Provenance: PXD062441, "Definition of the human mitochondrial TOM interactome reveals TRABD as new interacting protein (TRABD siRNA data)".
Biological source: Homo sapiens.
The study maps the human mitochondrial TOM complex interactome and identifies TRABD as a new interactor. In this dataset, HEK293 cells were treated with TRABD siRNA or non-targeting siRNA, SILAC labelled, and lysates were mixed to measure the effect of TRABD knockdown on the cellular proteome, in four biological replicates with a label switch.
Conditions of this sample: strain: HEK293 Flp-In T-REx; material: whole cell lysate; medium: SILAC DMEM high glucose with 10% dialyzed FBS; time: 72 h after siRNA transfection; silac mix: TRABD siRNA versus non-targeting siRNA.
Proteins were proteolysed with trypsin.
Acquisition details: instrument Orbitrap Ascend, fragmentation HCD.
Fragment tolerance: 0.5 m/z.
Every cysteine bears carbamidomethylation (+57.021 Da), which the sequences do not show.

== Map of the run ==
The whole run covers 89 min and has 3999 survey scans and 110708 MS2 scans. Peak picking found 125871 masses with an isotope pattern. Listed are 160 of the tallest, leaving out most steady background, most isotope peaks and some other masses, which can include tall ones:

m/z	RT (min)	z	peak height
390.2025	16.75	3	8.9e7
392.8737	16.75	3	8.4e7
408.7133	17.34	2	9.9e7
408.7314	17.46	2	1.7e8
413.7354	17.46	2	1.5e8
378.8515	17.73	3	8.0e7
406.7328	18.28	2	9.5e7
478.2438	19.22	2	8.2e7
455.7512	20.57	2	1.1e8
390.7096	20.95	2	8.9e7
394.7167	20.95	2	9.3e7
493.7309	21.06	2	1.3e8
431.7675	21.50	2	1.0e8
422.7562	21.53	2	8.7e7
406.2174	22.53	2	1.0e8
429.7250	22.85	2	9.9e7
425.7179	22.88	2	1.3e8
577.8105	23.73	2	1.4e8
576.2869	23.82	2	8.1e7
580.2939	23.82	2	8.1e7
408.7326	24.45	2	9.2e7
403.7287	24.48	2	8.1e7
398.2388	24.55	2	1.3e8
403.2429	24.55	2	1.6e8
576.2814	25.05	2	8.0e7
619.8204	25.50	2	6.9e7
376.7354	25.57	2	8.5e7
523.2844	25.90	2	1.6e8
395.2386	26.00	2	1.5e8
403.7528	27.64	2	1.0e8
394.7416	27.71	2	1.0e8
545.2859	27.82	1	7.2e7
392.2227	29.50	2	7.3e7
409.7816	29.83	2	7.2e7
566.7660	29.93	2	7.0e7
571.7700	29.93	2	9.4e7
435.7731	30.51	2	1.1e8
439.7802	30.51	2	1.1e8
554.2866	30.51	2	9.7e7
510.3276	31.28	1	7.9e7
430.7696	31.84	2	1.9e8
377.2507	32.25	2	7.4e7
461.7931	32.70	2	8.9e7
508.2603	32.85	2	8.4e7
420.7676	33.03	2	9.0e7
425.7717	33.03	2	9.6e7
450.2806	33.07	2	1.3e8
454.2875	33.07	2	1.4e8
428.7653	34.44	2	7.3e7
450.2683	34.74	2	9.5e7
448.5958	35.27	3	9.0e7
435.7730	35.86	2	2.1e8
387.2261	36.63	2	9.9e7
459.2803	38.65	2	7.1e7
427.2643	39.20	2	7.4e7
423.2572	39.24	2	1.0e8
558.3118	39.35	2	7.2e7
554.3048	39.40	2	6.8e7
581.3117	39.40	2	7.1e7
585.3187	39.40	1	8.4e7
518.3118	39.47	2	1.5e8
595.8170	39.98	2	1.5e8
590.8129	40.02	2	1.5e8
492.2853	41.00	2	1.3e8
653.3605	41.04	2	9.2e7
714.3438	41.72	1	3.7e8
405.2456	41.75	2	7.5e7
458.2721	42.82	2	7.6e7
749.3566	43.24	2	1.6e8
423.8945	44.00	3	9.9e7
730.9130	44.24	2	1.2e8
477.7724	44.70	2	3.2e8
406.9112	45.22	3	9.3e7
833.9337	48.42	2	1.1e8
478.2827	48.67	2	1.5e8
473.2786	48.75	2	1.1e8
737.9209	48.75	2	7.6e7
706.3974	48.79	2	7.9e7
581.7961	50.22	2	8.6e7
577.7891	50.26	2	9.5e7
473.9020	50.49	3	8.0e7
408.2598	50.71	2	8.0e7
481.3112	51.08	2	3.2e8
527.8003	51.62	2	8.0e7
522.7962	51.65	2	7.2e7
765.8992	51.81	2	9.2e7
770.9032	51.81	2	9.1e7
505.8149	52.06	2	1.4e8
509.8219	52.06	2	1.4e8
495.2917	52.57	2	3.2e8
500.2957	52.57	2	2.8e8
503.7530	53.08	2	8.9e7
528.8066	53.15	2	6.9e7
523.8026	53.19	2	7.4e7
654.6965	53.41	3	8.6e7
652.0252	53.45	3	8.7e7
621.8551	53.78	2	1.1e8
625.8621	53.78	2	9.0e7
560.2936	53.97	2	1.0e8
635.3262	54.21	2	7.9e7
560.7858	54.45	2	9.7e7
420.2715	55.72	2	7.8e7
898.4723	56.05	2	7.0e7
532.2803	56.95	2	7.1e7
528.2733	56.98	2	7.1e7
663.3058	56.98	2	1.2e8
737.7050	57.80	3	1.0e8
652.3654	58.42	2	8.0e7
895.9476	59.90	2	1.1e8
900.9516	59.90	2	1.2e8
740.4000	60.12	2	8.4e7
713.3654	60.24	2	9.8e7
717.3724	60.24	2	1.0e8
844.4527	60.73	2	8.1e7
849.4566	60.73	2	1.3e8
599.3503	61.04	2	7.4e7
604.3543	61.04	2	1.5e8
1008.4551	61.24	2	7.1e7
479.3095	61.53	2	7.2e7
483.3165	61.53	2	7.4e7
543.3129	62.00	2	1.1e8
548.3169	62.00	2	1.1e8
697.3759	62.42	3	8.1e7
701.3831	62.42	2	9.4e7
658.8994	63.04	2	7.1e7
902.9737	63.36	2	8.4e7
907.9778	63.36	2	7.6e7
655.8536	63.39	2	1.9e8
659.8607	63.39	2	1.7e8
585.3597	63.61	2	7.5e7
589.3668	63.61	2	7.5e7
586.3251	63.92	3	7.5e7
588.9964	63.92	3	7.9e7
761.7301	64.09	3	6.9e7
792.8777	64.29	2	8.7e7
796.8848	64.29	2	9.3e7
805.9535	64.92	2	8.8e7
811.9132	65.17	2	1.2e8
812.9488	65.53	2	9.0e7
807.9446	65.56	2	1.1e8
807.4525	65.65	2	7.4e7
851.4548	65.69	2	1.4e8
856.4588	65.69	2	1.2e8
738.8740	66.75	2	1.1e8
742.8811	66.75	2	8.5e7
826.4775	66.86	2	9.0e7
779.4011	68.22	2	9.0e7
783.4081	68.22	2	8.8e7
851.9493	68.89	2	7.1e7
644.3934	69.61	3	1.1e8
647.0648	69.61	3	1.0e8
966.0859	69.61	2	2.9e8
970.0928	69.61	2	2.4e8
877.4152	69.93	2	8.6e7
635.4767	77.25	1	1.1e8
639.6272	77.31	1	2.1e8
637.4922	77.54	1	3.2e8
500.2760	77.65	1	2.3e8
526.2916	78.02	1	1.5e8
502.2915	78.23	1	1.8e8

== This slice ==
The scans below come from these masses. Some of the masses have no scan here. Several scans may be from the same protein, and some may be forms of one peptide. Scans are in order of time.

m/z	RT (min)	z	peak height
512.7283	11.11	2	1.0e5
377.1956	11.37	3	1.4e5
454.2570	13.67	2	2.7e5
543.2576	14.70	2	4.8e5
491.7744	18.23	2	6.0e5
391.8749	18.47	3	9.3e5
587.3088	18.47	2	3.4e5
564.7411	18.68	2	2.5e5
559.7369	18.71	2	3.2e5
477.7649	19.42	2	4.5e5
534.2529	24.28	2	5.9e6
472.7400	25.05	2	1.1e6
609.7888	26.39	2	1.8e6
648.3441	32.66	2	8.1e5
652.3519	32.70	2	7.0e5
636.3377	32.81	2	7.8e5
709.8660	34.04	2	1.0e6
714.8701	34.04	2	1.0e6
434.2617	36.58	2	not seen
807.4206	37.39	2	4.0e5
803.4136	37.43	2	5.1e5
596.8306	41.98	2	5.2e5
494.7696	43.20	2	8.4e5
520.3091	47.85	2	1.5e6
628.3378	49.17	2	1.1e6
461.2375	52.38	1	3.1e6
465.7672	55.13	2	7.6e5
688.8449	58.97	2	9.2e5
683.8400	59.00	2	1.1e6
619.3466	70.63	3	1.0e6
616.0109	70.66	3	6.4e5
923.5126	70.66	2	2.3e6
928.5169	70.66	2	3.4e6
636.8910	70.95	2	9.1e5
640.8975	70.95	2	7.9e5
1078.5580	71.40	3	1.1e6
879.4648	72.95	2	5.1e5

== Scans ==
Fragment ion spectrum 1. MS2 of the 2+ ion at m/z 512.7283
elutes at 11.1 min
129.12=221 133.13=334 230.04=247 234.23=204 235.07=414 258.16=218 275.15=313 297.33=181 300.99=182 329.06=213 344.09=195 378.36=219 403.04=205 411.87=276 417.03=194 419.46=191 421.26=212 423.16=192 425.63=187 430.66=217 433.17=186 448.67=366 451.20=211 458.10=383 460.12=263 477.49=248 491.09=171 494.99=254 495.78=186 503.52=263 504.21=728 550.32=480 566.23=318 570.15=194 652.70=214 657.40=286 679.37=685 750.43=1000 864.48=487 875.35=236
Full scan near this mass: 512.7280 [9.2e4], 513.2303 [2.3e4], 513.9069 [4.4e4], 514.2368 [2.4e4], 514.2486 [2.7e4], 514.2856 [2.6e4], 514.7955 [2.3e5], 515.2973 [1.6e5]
Fragment assignments: 133.13: a1, 258.16: b2-NH3, 275.15: b2, 329.06: b3-NH3, 421.26: y3, 504.21: parent-H2O++, 550.32: y4, 679.37: y5, 750.43: y6, 864.48: y7
Match: CNAEEHVR(+10) (firm, 99%)

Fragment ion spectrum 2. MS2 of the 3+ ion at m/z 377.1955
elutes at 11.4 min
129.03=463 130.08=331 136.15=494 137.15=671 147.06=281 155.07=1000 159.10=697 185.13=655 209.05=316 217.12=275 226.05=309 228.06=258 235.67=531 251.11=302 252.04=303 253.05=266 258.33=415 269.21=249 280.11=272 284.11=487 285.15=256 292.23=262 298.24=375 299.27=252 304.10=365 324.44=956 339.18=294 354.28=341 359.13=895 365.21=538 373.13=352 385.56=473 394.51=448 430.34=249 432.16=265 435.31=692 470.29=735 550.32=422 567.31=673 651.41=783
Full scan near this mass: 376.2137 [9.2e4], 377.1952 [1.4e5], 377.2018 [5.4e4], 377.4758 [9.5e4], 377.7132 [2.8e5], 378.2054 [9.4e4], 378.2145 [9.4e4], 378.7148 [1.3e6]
Fragment assignments: 185.13: y1, 298.24: y2, 339.18: b7-H2O++, 430.34: y7++, 435.31: y3, 550.32: y4, 651.41: y5
Match: QAAAHTDHLR(+10) (firm, 99%)

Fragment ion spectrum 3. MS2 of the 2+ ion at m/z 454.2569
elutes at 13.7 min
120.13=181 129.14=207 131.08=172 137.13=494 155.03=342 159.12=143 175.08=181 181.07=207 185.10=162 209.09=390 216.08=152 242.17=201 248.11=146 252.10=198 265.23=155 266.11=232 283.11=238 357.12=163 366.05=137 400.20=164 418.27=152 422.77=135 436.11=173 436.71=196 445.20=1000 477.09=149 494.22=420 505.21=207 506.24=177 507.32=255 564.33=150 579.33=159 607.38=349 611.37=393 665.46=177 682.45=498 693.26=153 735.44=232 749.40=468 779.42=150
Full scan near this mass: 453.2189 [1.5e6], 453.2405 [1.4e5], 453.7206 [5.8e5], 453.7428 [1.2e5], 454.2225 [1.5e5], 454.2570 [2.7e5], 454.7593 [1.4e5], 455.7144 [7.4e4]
Fragment assignments: 137.13: y1-H2O, 155.03: y1, 209.09: b2-NH3, 265.23: y2-H2O, 266.11: y2-NH3, 283.11: y2, 366.05: b4-H2O, 445.20: parent-H2O++, 494.22: b5-H2O, 507.32: y4-NH3, 607.38: b6-H2O, 611.37: y5, 682.45: y6, 735.44: b7-H2O, 779.42: y7
Match: QPASQLQK(+8) (firm, 99%)

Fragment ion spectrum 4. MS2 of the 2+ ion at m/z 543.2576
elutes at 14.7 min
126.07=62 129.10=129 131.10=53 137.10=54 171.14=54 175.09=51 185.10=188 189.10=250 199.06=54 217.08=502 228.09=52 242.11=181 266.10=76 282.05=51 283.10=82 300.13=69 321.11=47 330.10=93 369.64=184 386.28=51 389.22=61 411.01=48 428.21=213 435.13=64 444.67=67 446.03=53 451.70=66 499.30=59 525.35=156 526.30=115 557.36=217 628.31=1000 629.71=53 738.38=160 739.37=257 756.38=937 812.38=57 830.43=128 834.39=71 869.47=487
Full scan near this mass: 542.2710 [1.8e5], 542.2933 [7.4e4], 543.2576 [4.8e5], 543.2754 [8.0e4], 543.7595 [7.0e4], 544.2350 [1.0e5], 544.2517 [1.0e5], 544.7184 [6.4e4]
Fragment assignments: 185.10: y1, 189.10: a2, 199.06: b2-H2O, 217.08: b2, 282.05: y2-H2O, 283.10: y2-NH3, 300.13: y2, 330.10: b3, 369.64: y6-H2O++, 428.21: y3, 435.13: y7++, 557.36: y4, 628.31: y5, 738.38: y6-H2O, 739.37: y6-NH3, 756.38: y6, 869.47: y7
Match: SEIQAEQDR(+10) (firm, 99%)

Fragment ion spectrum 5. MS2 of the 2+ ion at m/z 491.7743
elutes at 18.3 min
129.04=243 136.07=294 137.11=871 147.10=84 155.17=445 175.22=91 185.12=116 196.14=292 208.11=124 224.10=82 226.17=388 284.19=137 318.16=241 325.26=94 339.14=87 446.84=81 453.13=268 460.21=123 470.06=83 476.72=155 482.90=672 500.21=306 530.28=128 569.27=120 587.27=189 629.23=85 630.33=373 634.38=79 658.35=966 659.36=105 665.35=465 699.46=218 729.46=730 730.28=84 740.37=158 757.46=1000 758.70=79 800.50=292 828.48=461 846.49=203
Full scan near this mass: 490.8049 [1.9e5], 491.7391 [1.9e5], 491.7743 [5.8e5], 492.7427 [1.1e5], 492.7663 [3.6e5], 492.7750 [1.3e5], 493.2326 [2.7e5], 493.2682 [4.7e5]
Fragment assignments: 137.11: y1-H2O, 155.17: y1, 208.11: y2-H2O, 226.17: y2, 325.26: y3, 482.90: parent-H2O++, 500.21: b4, 569.27: b5-H2O, 587.27: b5, 658.35: b6, 659.36: b6 M+1, 740.37: b7-NH3, 757.46: b7, 828.48: b8
Match: R(+10)AFDSAVAK(+8) (firm, 99%)

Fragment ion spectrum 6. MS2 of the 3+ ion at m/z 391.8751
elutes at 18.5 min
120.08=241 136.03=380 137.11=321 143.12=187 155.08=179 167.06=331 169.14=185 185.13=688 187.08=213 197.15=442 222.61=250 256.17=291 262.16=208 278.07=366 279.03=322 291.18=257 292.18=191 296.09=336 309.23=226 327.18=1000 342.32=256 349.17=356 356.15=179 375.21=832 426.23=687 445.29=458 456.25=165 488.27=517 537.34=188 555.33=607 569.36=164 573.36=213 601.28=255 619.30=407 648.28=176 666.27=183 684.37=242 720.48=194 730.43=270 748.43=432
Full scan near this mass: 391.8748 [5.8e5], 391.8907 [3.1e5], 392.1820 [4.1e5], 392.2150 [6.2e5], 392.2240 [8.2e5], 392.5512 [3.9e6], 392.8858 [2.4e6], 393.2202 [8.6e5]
Fragment assignments: 167.06: y1-H2O, 185.13: y1, 197.15: b3++, 256.17: y2, 278.07: y5++, 296.09: b2, 309.23: y3-H2O, 327.18: y3, 349.17: y9+++, 426.23: y4, 537.34: y5-H2O, 555.33: y5, 601.28: b5-H2O, 619.30: b5, 684.37: y6, 748.43: b6
Match: ER(+10)PPEEVAAR(+10) (firm, 99%)

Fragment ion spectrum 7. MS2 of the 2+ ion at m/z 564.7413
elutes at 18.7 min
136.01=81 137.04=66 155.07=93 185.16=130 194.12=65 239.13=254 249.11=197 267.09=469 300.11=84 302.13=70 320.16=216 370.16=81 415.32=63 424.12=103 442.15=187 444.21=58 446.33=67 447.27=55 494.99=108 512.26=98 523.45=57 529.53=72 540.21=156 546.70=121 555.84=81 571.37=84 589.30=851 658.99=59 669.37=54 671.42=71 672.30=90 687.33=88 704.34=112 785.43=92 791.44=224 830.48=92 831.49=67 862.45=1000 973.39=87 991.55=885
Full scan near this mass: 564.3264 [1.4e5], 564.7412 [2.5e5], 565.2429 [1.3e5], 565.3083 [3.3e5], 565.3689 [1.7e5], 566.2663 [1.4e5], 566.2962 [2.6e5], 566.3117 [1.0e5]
Fragment assignments: 185.16: y1, 239.13: a2, 249.11: b2-H2O, 267.09: b2, 320.16: b3-H2O, 442.15: y3, 512.26: a5, 540.21: b5, 555.84: parent-H2O++, 589.30: y4, 669.37: b6-H2O, 687.33: b6, 704.34: y5, 791.44: y6, 862.45: y7, 973.39: y8-H2O, 991.55: y8
Match: HEASDFPCR(+10) (firm, 99%)

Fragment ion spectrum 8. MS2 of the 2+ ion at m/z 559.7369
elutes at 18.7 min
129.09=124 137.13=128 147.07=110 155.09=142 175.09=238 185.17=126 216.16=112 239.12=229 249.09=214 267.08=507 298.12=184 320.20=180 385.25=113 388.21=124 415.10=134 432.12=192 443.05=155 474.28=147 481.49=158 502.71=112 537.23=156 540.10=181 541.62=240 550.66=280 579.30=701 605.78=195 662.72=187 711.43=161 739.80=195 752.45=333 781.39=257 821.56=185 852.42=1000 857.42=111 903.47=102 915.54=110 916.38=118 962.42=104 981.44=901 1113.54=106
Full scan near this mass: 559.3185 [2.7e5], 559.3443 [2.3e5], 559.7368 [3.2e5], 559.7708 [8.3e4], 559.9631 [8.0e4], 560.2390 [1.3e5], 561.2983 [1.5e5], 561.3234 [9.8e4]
Compared with scan 7, this peptide measures about 10.01 Da lighter. Shared peaks include scan 7's b2 and b5. Shifted by that mass: scan 7's y1 to 175.09, y3 to 432.12, y4 to 579.30, y6 to 781.39, y7 to 852.42.
Fragment assignments: 175.09: y1, 239.12: a2, 249.09: b2-H2O, 267.08: b2, 320.20: b3-H2O, 415.10: y3-NH3, 432.12: y3, 540.10: b5, 550.66: parent-H2O++, 579.30: y4, 781.39: y6, 852.42: y7, 916.38: a8, 981.44: y8
Match: HEASDFPCR (firm, 99%)

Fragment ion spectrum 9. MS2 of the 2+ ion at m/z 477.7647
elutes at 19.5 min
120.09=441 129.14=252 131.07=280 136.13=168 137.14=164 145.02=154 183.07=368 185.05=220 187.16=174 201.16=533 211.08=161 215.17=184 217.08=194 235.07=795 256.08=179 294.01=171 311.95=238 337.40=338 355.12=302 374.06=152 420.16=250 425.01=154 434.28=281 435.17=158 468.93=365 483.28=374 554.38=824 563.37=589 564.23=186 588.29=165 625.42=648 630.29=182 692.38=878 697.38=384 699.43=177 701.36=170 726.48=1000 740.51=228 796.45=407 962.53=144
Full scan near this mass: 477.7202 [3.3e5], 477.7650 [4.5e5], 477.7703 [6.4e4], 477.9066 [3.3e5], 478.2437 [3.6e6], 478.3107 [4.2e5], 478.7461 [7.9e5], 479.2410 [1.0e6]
Fragment assignments: 185.05: y1, 201.16: a2, 211.08: b2-H2O, 256.08: y2, 355.12: y3, 468.93: parent-H2O++, 483.28: y4, 554.38: y5, 625.42: y6, 699.43: b7, 726.48: y7
Match: EVTAAQVAR(+10) (firm, 99%)

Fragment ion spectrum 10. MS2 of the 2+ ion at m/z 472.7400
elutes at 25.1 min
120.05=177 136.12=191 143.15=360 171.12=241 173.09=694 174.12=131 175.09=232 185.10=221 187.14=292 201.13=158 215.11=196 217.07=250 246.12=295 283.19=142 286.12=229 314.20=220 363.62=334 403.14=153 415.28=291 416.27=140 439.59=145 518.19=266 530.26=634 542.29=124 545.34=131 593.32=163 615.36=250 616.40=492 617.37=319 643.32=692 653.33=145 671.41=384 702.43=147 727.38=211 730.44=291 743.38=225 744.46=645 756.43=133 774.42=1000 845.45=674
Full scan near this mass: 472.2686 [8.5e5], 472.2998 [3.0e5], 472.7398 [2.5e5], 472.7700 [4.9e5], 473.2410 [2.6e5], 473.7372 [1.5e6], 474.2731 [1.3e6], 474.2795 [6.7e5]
Fragment assignments: 143.15: a2, 171.12: b2, 185.10: y1, 286.12: y2, 415.28: b4 or y3, 530.26: y4, 643.32: y5, 774.42: y6, 845.45: y7
Match: VAMIDETR(+10) (firm, 99%)

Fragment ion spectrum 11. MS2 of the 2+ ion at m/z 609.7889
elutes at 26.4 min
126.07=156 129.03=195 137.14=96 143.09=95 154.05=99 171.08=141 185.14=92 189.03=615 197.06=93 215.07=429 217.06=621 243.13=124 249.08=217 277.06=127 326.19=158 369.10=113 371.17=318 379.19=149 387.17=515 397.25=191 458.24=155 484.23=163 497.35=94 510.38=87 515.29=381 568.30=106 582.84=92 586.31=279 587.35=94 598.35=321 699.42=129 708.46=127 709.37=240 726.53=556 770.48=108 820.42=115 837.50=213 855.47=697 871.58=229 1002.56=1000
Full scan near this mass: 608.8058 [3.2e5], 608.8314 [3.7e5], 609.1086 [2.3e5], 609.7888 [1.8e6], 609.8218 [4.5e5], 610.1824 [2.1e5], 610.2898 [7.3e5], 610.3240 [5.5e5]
Fragment assignments: 137.14: y1-H2O, 189.03: a2, 217.06: b2, 371.17: y3, 484.23: y4, 598.35: y5, 708.46: y6-H2O, 709.37: y6-NH3, 726.53: y6, 820.42: a7, 837.50: y7-H2O, 855.47: y7, 1002.56: y8
Match: SEFEQNLSEK(+8) (firm, 99%)

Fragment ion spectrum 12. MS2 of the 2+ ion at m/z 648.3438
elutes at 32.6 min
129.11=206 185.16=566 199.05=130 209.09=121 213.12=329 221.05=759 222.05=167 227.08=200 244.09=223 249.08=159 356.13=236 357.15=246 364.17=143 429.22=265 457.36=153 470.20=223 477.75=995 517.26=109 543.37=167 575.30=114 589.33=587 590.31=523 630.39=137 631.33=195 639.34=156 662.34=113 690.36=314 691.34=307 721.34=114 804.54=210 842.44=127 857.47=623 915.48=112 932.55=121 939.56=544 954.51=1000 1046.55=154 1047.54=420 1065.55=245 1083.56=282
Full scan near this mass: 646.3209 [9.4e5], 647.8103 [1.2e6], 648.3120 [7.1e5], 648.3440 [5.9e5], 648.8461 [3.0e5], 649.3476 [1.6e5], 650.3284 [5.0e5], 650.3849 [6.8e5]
Fragment assignments: 129.11: y1-H2O, 185.16: a2, 213.12: b2, 429.22: y7++, 477.75: y8++, 517.26: y4, 631.33: y5, 639.34: parent-H2O++, 857.47: y7, 954.51: y8, 1065.55: y9-H2O, 1083.56: y9
Match: IVEPPENIQEK (firm, 99%)

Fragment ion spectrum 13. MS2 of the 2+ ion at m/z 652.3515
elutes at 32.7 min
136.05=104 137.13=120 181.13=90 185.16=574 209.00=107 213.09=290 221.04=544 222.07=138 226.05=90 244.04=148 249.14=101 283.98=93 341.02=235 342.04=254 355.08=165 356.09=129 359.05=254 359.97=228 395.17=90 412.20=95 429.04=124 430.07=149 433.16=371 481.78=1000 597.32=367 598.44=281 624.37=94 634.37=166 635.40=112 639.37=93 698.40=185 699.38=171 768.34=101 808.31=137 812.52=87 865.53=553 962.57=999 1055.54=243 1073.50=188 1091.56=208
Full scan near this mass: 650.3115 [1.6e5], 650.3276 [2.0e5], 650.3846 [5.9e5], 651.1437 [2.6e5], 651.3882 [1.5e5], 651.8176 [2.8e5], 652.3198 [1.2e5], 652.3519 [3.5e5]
Compared with scan 12, this peptide measures about 8.02 Da heavier. Recurring here: scan 12's b2. Moved by the same mass, divided by the ion's charge: that scan's y5 to 639.37, y7 to 865.53, y7++ to 433.16, y8 to 962.57, y8++ to 481.78.
Fragment assignments: 137.13: y1-H2O, 185.16: a2, 213.09: b2, 283.98: y2, 342.04: b3, 395.17: y3-NH3, 412.20: y3, 433.16: y7++, 481.78: y8++, 639.37: y5, 768.34: y6, 865.53: y7, 962.57: y8, 1073.50: y9-H2O, 1091.56: y9
Match: IVEPPENIQEK(+8) (firm, 99%)

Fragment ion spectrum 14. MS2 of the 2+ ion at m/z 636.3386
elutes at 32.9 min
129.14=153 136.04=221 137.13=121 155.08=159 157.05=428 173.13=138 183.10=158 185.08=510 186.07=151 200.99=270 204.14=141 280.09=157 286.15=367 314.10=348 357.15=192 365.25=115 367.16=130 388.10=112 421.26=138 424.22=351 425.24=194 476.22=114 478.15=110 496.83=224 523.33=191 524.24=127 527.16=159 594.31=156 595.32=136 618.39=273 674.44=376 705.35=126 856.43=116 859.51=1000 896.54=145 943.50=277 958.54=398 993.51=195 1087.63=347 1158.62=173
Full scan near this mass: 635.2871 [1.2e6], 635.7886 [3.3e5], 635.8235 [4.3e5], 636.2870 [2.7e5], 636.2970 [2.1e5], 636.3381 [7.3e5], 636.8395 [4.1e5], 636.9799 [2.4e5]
Fragment assignments: 136.04: Imm-Y, 155.08: y1, 157.05: a2, 185.08: b2, 286.15: a3, 314.10: b3, 365.25: y3-NH3, 421.26: y7-H2O++, 674.44: y5, 859.51: y7, 958.54: y8, 1087.63: y9, 1158.62: y10
Match: LAEVGQYEQVK(+8) (firm, 99%)

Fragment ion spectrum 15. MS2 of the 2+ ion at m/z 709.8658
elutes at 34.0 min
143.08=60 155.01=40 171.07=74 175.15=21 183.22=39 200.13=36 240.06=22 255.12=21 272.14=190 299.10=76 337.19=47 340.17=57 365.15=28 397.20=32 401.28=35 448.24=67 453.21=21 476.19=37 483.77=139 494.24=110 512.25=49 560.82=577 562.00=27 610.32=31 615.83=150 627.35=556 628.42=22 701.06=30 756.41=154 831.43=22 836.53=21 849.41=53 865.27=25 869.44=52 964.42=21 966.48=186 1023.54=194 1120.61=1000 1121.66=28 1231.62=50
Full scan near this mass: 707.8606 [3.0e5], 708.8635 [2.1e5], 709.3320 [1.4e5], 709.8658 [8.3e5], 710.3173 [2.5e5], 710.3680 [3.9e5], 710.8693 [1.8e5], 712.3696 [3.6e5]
Fragment assignments: 143.08: a2, 171.07: b2, 175.15: y1, 255.12: y2-NH3, 272.14: y2, 299.10: b3, 401.28: y3, 453.21: b5, 483.77: y8++, 560.82: y10++, 610.32: y5-NH3, 615.83: y11-H2O++, 627.35: y5, 628.42: y5 M+1, 701.06: parent-H2O++, 756.41: y6, 869.44: y7, 966.48: y8, 1023.54: y9, 1120.61: y10, 1121.66: y10 M+1, 1231.62: y11-NH3
Match: VAQPGPLEPEEPR (firm, 99%)

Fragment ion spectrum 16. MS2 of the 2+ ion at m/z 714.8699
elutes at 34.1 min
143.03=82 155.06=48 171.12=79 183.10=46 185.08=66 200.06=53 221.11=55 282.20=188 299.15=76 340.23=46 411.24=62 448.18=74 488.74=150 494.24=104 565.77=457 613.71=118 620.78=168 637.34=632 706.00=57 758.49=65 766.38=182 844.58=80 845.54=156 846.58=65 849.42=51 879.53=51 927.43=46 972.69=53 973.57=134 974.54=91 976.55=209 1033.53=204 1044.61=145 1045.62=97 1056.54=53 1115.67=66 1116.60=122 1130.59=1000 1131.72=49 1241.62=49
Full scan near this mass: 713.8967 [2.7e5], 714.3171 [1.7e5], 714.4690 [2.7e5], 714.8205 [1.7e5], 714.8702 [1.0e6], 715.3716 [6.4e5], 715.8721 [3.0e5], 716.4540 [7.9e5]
Relative to scan 15, the neutral mass is about 10.01 Da heavier. Shared peaks include scan 15's b2 and b3. Shifted by that mass: that scan's y1 to 185.08, y3 to 411.24, y5 to 637.34, y6 to 766.38, y7 to 879.53.
Fragment assignments: 143.03: a2, 171.12: b2, 185.08: y1, 282.20: y2 or b3-NH3, 299.15: b3, 411.24: y3, 488.74: y8++, 565.77: y10++, 620.78: y11-H2O++, 637.34: y5, 706.00: parent-H2O++, 766.38: y6, 879.53: y7, 976.55: y8, 1033.53: y9, 1130.59: y10, 1131.72: y10 M+1, 1241.62: y11-NH3
Match: VAQPGPLEPEEPR(+10) (firm, 99%)

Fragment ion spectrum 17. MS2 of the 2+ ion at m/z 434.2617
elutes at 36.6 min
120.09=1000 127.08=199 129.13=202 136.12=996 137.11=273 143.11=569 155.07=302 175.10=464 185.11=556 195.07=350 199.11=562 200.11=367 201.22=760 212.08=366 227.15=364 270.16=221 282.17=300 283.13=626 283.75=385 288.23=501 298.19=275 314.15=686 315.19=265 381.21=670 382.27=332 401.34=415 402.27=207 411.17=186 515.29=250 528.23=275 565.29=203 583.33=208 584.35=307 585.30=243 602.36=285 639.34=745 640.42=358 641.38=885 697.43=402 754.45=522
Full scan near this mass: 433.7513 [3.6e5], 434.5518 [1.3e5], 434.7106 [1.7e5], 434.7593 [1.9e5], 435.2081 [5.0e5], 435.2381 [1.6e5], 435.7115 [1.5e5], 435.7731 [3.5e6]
Fragment assignments: 185.11: y1, 199.11: a2, 227.15: b2, 314.15: y2, 411.17: y3-H2O, 528.23: y4, 641.38: y5, 754.45: y6
Match: ILLVDER(+10) (firm, 99%)

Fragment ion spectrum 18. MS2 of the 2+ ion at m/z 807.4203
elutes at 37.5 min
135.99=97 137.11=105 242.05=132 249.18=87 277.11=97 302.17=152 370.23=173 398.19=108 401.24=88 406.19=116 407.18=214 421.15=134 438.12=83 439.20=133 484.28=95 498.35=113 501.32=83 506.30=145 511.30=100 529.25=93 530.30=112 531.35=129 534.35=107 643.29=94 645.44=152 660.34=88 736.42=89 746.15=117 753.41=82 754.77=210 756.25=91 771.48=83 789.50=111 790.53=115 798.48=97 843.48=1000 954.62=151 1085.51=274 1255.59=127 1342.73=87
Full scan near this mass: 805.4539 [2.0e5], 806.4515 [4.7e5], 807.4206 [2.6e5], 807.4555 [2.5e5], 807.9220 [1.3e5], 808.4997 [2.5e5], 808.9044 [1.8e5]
Fragment assignments: 137.11: y1-H2O, 242.05: y2, 370.23: y3, 398.19: b5-H2O, 498.35: y4, 501.32: a6, 511.30: b6-H2O, 529.25: b6, 643.29: b7, 645.44: y5, 746.15: y6, 753.41: b8-H2O, 771.48: b8, 798.48: parent-H2O++, 843.48: y7, 1085.51: y9, 1255.59: y11, 1342.73: y12
Match: LGTSGLNQPTFQQSK(+8) (firm, 99%)

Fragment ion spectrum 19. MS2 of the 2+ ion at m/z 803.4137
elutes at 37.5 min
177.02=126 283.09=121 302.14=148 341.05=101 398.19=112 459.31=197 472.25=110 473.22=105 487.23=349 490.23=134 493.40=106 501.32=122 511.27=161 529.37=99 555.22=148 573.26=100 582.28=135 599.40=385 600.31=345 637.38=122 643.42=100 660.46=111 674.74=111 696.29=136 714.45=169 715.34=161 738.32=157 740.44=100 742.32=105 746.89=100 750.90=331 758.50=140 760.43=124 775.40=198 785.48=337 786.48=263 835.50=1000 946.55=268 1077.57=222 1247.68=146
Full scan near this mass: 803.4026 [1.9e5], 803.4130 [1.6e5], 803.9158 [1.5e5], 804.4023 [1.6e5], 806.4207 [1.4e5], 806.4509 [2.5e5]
Against scan 18, this peptide measures about 8.01 Da lighter. Shared peaks include scan 18's b6 and b7. Moved by the same mass: scan 18's y4 to 490.23, y5 to 637.38, y6 to 738.32, y7 to 835.50, y9 to 1077.57.
Fragment assignments: 398.19: b5-H2O, 472.25: y4-H2O, 490.23: y4, 501.32: a6, 511.27: b6-H2O, 529.37: b6, 637.38: y5, 643.42: b7, 738.32: y6, 746.89: y14++, 835.50: y7, 946.55: y8-NH3, 1077.57: y9, 1247.68: y11
Match: LGTSGLNQPTFQQSK (firm, 99%)

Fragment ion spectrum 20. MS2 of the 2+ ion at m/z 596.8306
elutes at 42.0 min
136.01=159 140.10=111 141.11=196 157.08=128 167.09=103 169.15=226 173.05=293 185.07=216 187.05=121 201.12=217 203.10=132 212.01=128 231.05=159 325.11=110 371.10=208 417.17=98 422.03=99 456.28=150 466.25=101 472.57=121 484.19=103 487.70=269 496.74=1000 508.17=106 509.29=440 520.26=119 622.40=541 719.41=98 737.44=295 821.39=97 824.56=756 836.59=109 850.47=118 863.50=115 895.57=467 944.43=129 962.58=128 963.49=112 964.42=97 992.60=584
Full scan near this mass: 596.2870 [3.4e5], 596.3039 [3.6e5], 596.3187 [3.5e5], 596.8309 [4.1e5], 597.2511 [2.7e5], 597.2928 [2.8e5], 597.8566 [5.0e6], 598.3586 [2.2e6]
Fragment assignments: 167.09: y1-H2O, 173.05: a2, 185.07: y1, 201.12: b2, 456.28: b5, 496.74: y9++, 509.29: y4, 622.40: y5, 719.41: y6-H2O, 737.44: y6, 824.56: y7, 895.57: y8, 992.60: y9
Match: SIPASDLPQVR(+10) (firm, 99%)

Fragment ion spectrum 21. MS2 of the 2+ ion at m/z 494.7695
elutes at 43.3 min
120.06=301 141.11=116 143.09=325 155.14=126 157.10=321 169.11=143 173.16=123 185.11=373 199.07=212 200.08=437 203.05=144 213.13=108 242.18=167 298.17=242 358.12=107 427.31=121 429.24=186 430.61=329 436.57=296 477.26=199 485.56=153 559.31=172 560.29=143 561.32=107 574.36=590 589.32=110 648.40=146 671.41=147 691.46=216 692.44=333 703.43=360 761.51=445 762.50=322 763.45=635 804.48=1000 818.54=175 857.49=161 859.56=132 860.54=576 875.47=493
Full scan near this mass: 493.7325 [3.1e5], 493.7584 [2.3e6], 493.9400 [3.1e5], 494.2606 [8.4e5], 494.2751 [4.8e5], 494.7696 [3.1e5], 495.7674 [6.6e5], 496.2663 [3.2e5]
Fragment assignments: 120.06: Imm-F, 157.10: a2, 185.11: y1 or b2, 298.17: y2, 427.31: y3, 574.36: y4, 691.46: b6, 703.43: y5, 804.48: y6, 857.49: y7-H2O, 875.47: y7
Match: LATEFELR(+10) (firm, 99%)

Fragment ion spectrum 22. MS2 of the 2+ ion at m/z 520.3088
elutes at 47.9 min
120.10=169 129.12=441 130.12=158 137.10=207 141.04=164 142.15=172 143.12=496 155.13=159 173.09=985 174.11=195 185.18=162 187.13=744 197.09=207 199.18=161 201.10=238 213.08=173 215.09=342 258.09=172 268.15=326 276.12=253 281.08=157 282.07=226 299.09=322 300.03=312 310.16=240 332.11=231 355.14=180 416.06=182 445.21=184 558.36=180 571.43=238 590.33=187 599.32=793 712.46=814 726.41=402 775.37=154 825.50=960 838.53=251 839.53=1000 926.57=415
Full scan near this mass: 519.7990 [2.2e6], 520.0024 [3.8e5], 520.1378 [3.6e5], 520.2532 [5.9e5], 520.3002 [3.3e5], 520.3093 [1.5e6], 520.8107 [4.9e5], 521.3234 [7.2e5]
Fragment assignments: 137.10: y1-H2O, 155.13: y1, 187.13: a2, 197.09: b2-H2O, 215.09: b2, 268.15: y2, 310.16: b3-H2O, 599.32: y5, 712.46: y6, 825.50: y7, 926.57: y8
Match: LTLISEDIK(+8) (firm, 99%)

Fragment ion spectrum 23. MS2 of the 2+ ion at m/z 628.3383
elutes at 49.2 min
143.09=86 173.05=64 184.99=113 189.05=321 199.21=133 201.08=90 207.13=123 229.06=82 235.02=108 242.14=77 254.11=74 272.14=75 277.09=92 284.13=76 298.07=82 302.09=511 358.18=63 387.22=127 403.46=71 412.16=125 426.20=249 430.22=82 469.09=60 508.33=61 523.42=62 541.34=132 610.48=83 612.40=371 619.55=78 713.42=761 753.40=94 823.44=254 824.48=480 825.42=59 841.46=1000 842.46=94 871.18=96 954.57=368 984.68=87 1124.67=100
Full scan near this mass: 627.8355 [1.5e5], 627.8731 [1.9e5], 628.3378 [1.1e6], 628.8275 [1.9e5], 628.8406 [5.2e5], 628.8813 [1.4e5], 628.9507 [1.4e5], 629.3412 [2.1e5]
Fragment assignments: 184.99: y1, 189.05: b2, 284.13: b3-H2O, 302.09: b3, 387.22: a4, 426.20: y3, 523.42: y4-H2O, 541.34: y4, 612.40: y5, 619.55: parent-H2O++, 713.42: y6, 823.44: y7-H2O, 824.48: y7-NH3, 825.42: y7-NH3 M+1, 841.46: y7, 842.46: y7 M+1, 954.57: y8, 1124.67: y10
Match: MGLIQTADQLR(+10) (firm, 99%)

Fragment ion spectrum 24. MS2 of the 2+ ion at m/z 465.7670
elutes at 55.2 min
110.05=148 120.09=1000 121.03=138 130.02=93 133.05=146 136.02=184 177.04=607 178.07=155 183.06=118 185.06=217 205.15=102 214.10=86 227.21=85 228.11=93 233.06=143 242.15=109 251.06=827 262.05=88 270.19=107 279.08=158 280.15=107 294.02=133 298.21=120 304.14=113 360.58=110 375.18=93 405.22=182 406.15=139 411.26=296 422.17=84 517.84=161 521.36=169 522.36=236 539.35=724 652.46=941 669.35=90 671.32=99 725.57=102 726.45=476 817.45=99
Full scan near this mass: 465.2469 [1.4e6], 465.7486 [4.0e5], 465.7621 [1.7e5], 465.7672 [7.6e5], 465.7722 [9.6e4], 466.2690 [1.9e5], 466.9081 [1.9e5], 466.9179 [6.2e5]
Fragment assignments: 136.02: Imm-Y, 185.06: y1, 251.06: a2, 270.19: y4++, 279.08: b2, 298.21: y2, 411.26: y3, 522.36: y4-NH3, 539.35: y4, 652.46: y5
Match: DYLQLLR(+10) (firm, 99%)

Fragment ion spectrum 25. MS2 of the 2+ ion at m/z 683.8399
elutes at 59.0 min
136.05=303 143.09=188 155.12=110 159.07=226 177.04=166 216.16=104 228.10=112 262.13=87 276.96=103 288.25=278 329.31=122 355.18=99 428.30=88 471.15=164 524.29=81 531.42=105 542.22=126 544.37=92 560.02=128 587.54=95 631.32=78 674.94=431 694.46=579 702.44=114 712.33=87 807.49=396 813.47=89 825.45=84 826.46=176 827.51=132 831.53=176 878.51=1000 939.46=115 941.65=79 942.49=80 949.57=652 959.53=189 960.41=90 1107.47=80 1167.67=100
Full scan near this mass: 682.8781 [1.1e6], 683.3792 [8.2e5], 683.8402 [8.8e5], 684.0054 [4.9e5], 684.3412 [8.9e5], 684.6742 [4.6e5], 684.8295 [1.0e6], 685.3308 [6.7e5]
Fragment assignments: 136.05: Imm-Y, 159.07: Imm-W, 288.25: y2, 471.15: b5-H2O, 531.42: y4, 542.22: b6-H2O, 631.32: y11-H2O++, 674.94: parent-H2O++, 694.46: y5, 807.49: y6, 878.51: y7, 949.57: y8
Match: SGSWAAIYQDIR (firm, 99%)

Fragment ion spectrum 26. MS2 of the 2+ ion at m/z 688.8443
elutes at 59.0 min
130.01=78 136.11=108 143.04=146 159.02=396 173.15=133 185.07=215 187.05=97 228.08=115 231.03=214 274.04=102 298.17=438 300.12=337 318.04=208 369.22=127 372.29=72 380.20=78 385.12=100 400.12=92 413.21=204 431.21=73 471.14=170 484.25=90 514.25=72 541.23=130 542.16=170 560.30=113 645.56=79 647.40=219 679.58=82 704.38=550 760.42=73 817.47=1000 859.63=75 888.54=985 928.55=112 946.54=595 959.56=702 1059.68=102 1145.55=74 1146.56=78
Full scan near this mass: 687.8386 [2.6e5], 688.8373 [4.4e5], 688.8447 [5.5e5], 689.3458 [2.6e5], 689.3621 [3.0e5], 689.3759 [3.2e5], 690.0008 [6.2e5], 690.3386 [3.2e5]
Compared with scan 25, the neutral mass is about 10.01 Da heavier. Shifted by that mass: that scan's y2 to 298.17, y4 to 541.23, y5 to 704.38, y6 to 817.47, y7 to 888.54.
Fragment assignments: 136.11: Imm-Y, 159.02: Imm-W, 185.07: y1, 298.17: y2, 400.12: b4-H2O, 413.21: y3, 471.14: b5-H2O, 541.23: y4, 542.16: b6-H2O, 560.30: b6, 645.56: y11++, 704.38: y5, 817.47: y6, 888.54: y7, 946.54: b9-H2O, 959.56: y8, 1145.55: y9
Match: SGSWAAIYQDIR(+10) (firm, 99%)

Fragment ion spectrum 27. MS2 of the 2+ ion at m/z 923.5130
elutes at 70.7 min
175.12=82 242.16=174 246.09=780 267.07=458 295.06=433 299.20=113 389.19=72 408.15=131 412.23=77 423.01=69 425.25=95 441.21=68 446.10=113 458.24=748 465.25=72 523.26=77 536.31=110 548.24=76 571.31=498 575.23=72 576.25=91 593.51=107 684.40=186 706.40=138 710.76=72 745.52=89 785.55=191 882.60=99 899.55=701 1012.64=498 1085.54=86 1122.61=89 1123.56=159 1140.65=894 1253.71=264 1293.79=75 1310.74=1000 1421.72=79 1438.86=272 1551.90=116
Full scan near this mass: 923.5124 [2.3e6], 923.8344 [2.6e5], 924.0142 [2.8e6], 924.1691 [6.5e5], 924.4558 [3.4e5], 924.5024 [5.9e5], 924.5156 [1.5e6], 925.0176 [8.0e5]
Fragment assignments: 175.12: y1, 246.09: y2, 267.07: a2, 295.06: b2, 408.15: b3, 458.24: y4, 536.31: b4, 571.31: y5, 575.23: b5-H2O, 576.25: b5-NH3, 593.51: b5, 684.40: y6, 706.40: b6, 710.76: y13-H2O++, 785.55: y7, 899.55: y8, 1012.64: y9, 1122.61: y10-H2O, 1123.56: y10-NH3, 1140.65: y10, 1253.71: y11, 1293.79: y12-NH3, 1310.74: y12, 1421.72: y13-NH3, 1438.86: y13, 1551.90: y14
Match: FFLQGIQLNTILPDAR (firm, 99%)

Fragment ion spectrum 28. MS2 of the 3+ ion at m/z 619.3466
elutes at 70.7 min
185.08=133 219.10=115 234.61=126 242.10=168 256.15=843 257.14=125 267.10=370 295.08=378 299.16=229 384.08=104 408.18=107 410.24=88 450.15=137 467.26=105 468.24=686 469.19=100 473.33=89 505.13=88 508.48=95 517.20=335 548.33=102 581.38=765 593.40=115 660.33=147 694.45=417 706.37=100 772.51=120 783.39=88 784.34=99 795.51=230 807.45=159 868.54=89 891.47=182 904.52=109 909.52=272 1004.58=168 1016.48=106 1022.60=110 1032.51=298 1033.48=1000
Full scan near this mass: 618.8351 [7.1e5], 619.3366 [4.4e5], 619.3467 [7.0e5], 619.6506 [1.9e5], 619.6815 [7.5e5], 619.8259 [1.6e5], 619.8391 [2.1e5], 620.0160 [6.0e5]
Compared with scan 27, the neutral mass is about 10.01 Da heavier. Shared peaks include scan 27's b2, b3, b5 and b6. Moved by the same mass: that scan's y1 to 185.08, y2 to 256.15, y4 to 468.24, y5 to 581.38, y6 to 694.45.
Fragment assignments: 185.08: y1, 234.61: y4++, 256.15: y2, 267.10: a2, 295.08: b2, 408.18: b3, 450.15: y4-H2O, 468.24: y4, 469.19: y4 M+1, 581.38: y5, 593.40: b5, 694.45: y6, 706.37: b6, 772.51: y14-H2O++, 795.51: y7, 891.47: y8-H2O, 909.52: y8, 1004.58: y9-H2O, 1022.60: y9
Match: FFLQGIQLNTILPDAR(+10) (firm, 99%)

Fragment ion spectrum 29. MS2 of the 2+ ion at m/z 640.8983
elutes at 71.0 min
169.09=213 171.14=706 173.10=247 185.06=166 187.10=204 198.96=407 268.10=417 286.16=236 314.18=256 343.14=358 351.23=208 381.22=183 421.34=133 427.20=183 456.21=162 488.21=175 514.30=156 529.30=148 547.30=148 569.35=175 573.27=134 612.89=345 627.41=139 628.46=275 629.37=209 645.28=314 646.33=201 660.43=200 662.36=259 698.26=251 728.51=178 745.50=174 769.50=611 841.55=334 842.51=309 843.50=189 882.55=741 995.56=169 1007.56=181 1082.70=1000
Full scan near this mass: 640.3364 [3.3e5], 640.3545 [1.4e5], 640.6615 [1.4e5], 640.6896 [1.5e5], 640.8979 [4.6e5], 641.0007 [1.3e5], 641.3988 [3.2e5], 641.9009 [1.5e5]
Fragment assignments: 171.14: a2, 198.96: b2, 268.10: b3-H2O, 286.16: b3, 343.14: y3, 381.22: b4-H2O, 456.21: y4, 569.35: y5, 698.26: y6, 769.50: y7, 882.55: y8, 995.56: y9, 1007.56: b10-H2O, 1082.70: y10
Match: VVSIIAELLSTK(+8) (firm, 99%)

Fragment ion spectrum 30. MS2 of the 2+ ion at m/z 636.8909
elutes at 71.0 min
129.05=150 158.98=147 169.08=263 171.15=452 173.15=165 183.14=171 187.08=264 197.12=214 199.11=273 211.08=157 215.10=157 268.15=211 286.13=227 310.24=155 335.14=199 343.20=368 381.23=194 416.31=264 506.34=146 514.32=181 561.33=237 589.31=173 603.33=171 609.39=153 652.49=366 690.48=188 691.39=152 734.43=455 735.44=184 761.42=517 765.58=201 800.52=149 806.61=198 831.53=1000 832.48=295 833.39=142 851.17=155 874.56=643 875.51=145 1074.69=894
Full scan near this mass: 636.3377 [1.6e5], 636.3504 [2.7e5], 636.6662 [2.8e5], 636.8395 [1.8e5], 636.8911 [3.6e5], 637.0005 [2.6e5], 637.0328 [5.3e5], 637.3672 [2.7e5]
Against scan 29, the neutral mass is about 8.01 Da lighter. The peaks in common include scan 29's b2 and b3. Shifted by that mass: that scan's y3 to 335.14, y5 to 561.33, y6 to 690.48, y7 to 761.42, y8 to 874.56.
Fragment assignments: 129.05: y1-H2O, 171.15: a2, 199.11: b2, 268.15: b3-H2O, 286.13: b3, 335.14: y3, 381.23: b4-H2O, 561.33: y5, 690.48: y6, 761.42: y7, 874.56: y8, 875.51: y8 M+1, 1074.69: y10
Match: VVSIIAELLSTK (firm, 99%)

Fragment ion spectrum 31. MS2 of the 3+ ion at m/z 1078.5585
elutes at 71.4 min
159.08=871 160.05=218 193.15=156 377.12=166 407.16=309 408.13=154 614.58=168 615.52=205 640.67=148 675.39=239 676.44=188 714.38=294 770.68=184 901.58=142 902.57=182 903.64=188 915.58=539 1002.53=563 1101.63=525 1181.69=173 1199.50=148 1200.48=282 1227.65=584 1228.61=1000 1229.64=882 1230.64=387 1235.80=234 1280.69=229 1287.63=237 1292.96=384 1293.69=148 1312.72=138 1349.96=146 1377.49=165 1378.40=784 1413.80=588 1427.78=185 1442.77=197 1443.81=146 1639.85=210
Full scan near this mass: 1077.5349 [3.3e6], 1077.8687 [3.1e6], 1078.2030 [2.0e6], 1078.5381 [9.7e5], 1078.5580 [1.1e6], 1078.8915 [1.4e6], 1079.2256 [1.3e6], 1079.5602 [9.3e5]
Fragment assignments: 377.12: b3, 640.67: b11++, 714.38: b12++ or y6-NH3, 915.58: y8, 1002.53: y9, 1101.63: y10, 1181.69: b10, 1199.50: y21++ or b21-H2O++, 1200.48: y11, 1280.69: b11, 1287.63: y12, 1427.78: b12, 1639.85: b14
Match: LR(+10)PLSYPQTDVFLVCFSVVSPSSFENVK(+8) (good, 90%)

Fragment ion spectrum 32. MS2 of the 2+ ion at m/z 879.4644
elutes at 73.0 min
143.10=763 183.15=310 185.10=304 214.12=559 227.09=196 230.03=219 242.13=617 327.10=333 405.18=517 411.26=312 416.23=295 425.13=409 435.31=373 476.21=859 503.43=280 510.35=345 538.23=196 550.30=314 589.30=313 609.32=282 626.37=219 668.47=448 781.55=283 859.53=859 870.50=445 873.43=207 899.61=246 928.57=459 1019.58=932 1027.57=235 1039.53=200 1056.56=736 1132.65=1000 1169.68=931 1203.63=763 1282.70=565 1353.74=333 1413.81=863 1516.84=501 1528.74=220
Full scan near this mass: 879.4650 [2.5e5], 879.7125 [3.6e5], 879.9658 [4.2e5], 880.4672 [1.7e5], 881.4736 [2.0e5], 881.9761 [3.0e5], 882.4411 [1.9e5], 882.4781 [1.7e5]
Fragment assignments: 230.03: b2, 327.10: b3-H2O, 425.13: b4-NH3, 435.31: y3, 510.35: y8++, 538.23: b5-NH3, 550.30: y4, 609.32: b6-NH3, 626.37: b6, 859.53: y7, 870.50: parent-H2O++, 899.61: b8, 1019.58: y8, 1132.65: y9, 1203.63: y10, 1413.81: y12, 1528.74: y13
Match: QTDPLALCPLVDLFR (firm, 99%)

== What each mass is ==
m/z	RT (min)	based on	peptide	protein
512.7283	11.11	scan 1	CNAEEHVR(+10)	LAMP1
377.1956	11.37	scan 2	QAAAHTDHLR(+10)	IMMT
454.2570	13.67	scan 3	QPASQLQK(+8)	IMMT
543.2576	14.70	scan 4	SEIQAEQDR(+10)	IMMT
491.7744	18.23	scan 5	R(+10)AFDSAVAK(+8)	IMMT
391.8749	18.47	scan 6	ER(+10)PPEEVAAR(+10)	IMMT
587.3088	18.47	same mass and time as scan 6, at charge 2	ER(+10)PPEEVAAR(+10)	IMMT
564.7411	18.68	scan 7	HEASDFPCR(+10)	PTPN1
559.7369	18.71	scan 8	HEASDFPCR	PTPN1
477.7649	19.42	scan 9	EVTAAQVAR(+10)	CNOT1
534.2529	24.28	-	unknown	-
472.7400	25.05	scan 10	VAMIDETR(+10)	IMMT
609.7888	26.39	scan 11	SEFEQNLSEK(+8)	IMMT
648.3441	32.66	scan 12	IVEPPENIQEK	CNOT1
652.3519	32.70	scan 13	IVEPPENIQEK(+8)	CNOT1
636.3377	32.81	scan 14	LAEVGQYEQVK(+8)	CNOT1
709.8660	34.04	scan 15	VAQPGPLEPEEPR	DDRGK1
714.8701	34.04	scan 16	VAQPGPLEPEEPR(+10)	DDRGK1
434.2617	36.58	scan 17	ILLVDER(+10)	CNOT1
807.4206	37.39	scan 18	LGTSGLNQPTFQQSK(+8)	CNOT1
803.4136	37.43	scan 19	LGTSGLNQPTFQQSK	CNOT1
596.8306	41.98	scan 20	SIPASDLPQVR(+10)	MYO1D
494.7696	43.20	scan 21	LATEFELR(+10)	CNOT1
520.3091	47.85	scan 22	LTLISEDIK(+8)	PTPN1
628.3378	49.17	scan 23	MGLIQTADQLR(+10)	PTPN1
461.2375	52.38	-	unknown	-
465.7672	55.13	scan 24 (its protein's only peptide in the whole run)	DYLQLLR(+10)	SLC35A4 (rests on one peptide)
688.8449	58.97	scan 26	SGSWAAIYQDIR(+10)	PTPN1
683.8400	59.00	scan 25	SGSWAAIYQDIR	PTPN1
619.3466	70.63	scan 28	FFLQGIQLNTILPDAR(+10)	LAMP1
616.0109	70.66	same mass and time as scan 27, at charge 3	FFLQGIQLNTILPDAR	LAMP1
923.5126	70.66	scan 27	FFLQGIQLNTILPDAR	LAMP1
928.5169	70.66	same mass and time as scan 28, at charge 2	FFLQGIQLNTILPDAR(+10)	LAMP1
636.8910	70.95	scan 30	VVSIIAELLSTK	MYO1D
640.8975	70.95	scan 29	VVSIIAELLSTK(+8)	MYO1D
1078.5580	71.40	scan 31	LR(+10)PLSYPQTDVFLVCFSVVSPSSFENVK(+8)	CDC42
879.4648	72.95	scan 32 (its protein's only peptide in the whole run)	QTDPLALCPLVDLFR	SCML1 (rests on one peptide)

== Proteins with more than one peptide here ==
- Scans 1, 27 and 28: 2 peptides of Lysosome-associated membrane glycoprotein 1 (LAMP1, P11279). These scans cover residues 299-314 and 338-345 of its 417 residues.
- Scans 2, 3, 4, 5, 6, 10 and 11: 7 peptides of MICOS complex subunit MIC60 (IMMT, Q16891). These scans cover residues 123-130, 196-205, 443-451, 458-466, 486-495, 507-516 and 645-652 of its 758 residues.
- Scans 7, 8, 22, 23, 25 and 26: 4 peptides of Tyrosine-protein phosphatase non-receptor type 1 (PTPN1, P18031). These scans cover residues 13-33, 142-150 and 258-268 of its 435 residues.
- Scans 9, 12, 13, 14, 17, 18, 19 and 21: 6 peptides of CCR4-NOT transcription complex subunit 1 (CNOT1, A5YKK6). These scans cover residues 284-292, 460-470, 809-823, 1088-1098, 1523-1530 and 1768-1774 of its 2376 residues.
- Scans 20, 29 and 30: 2 peptides of Unconventional myosin-Id (MYO1D, O94832). These scans cover residues 296-307 and 791-801 of its 1006 residues.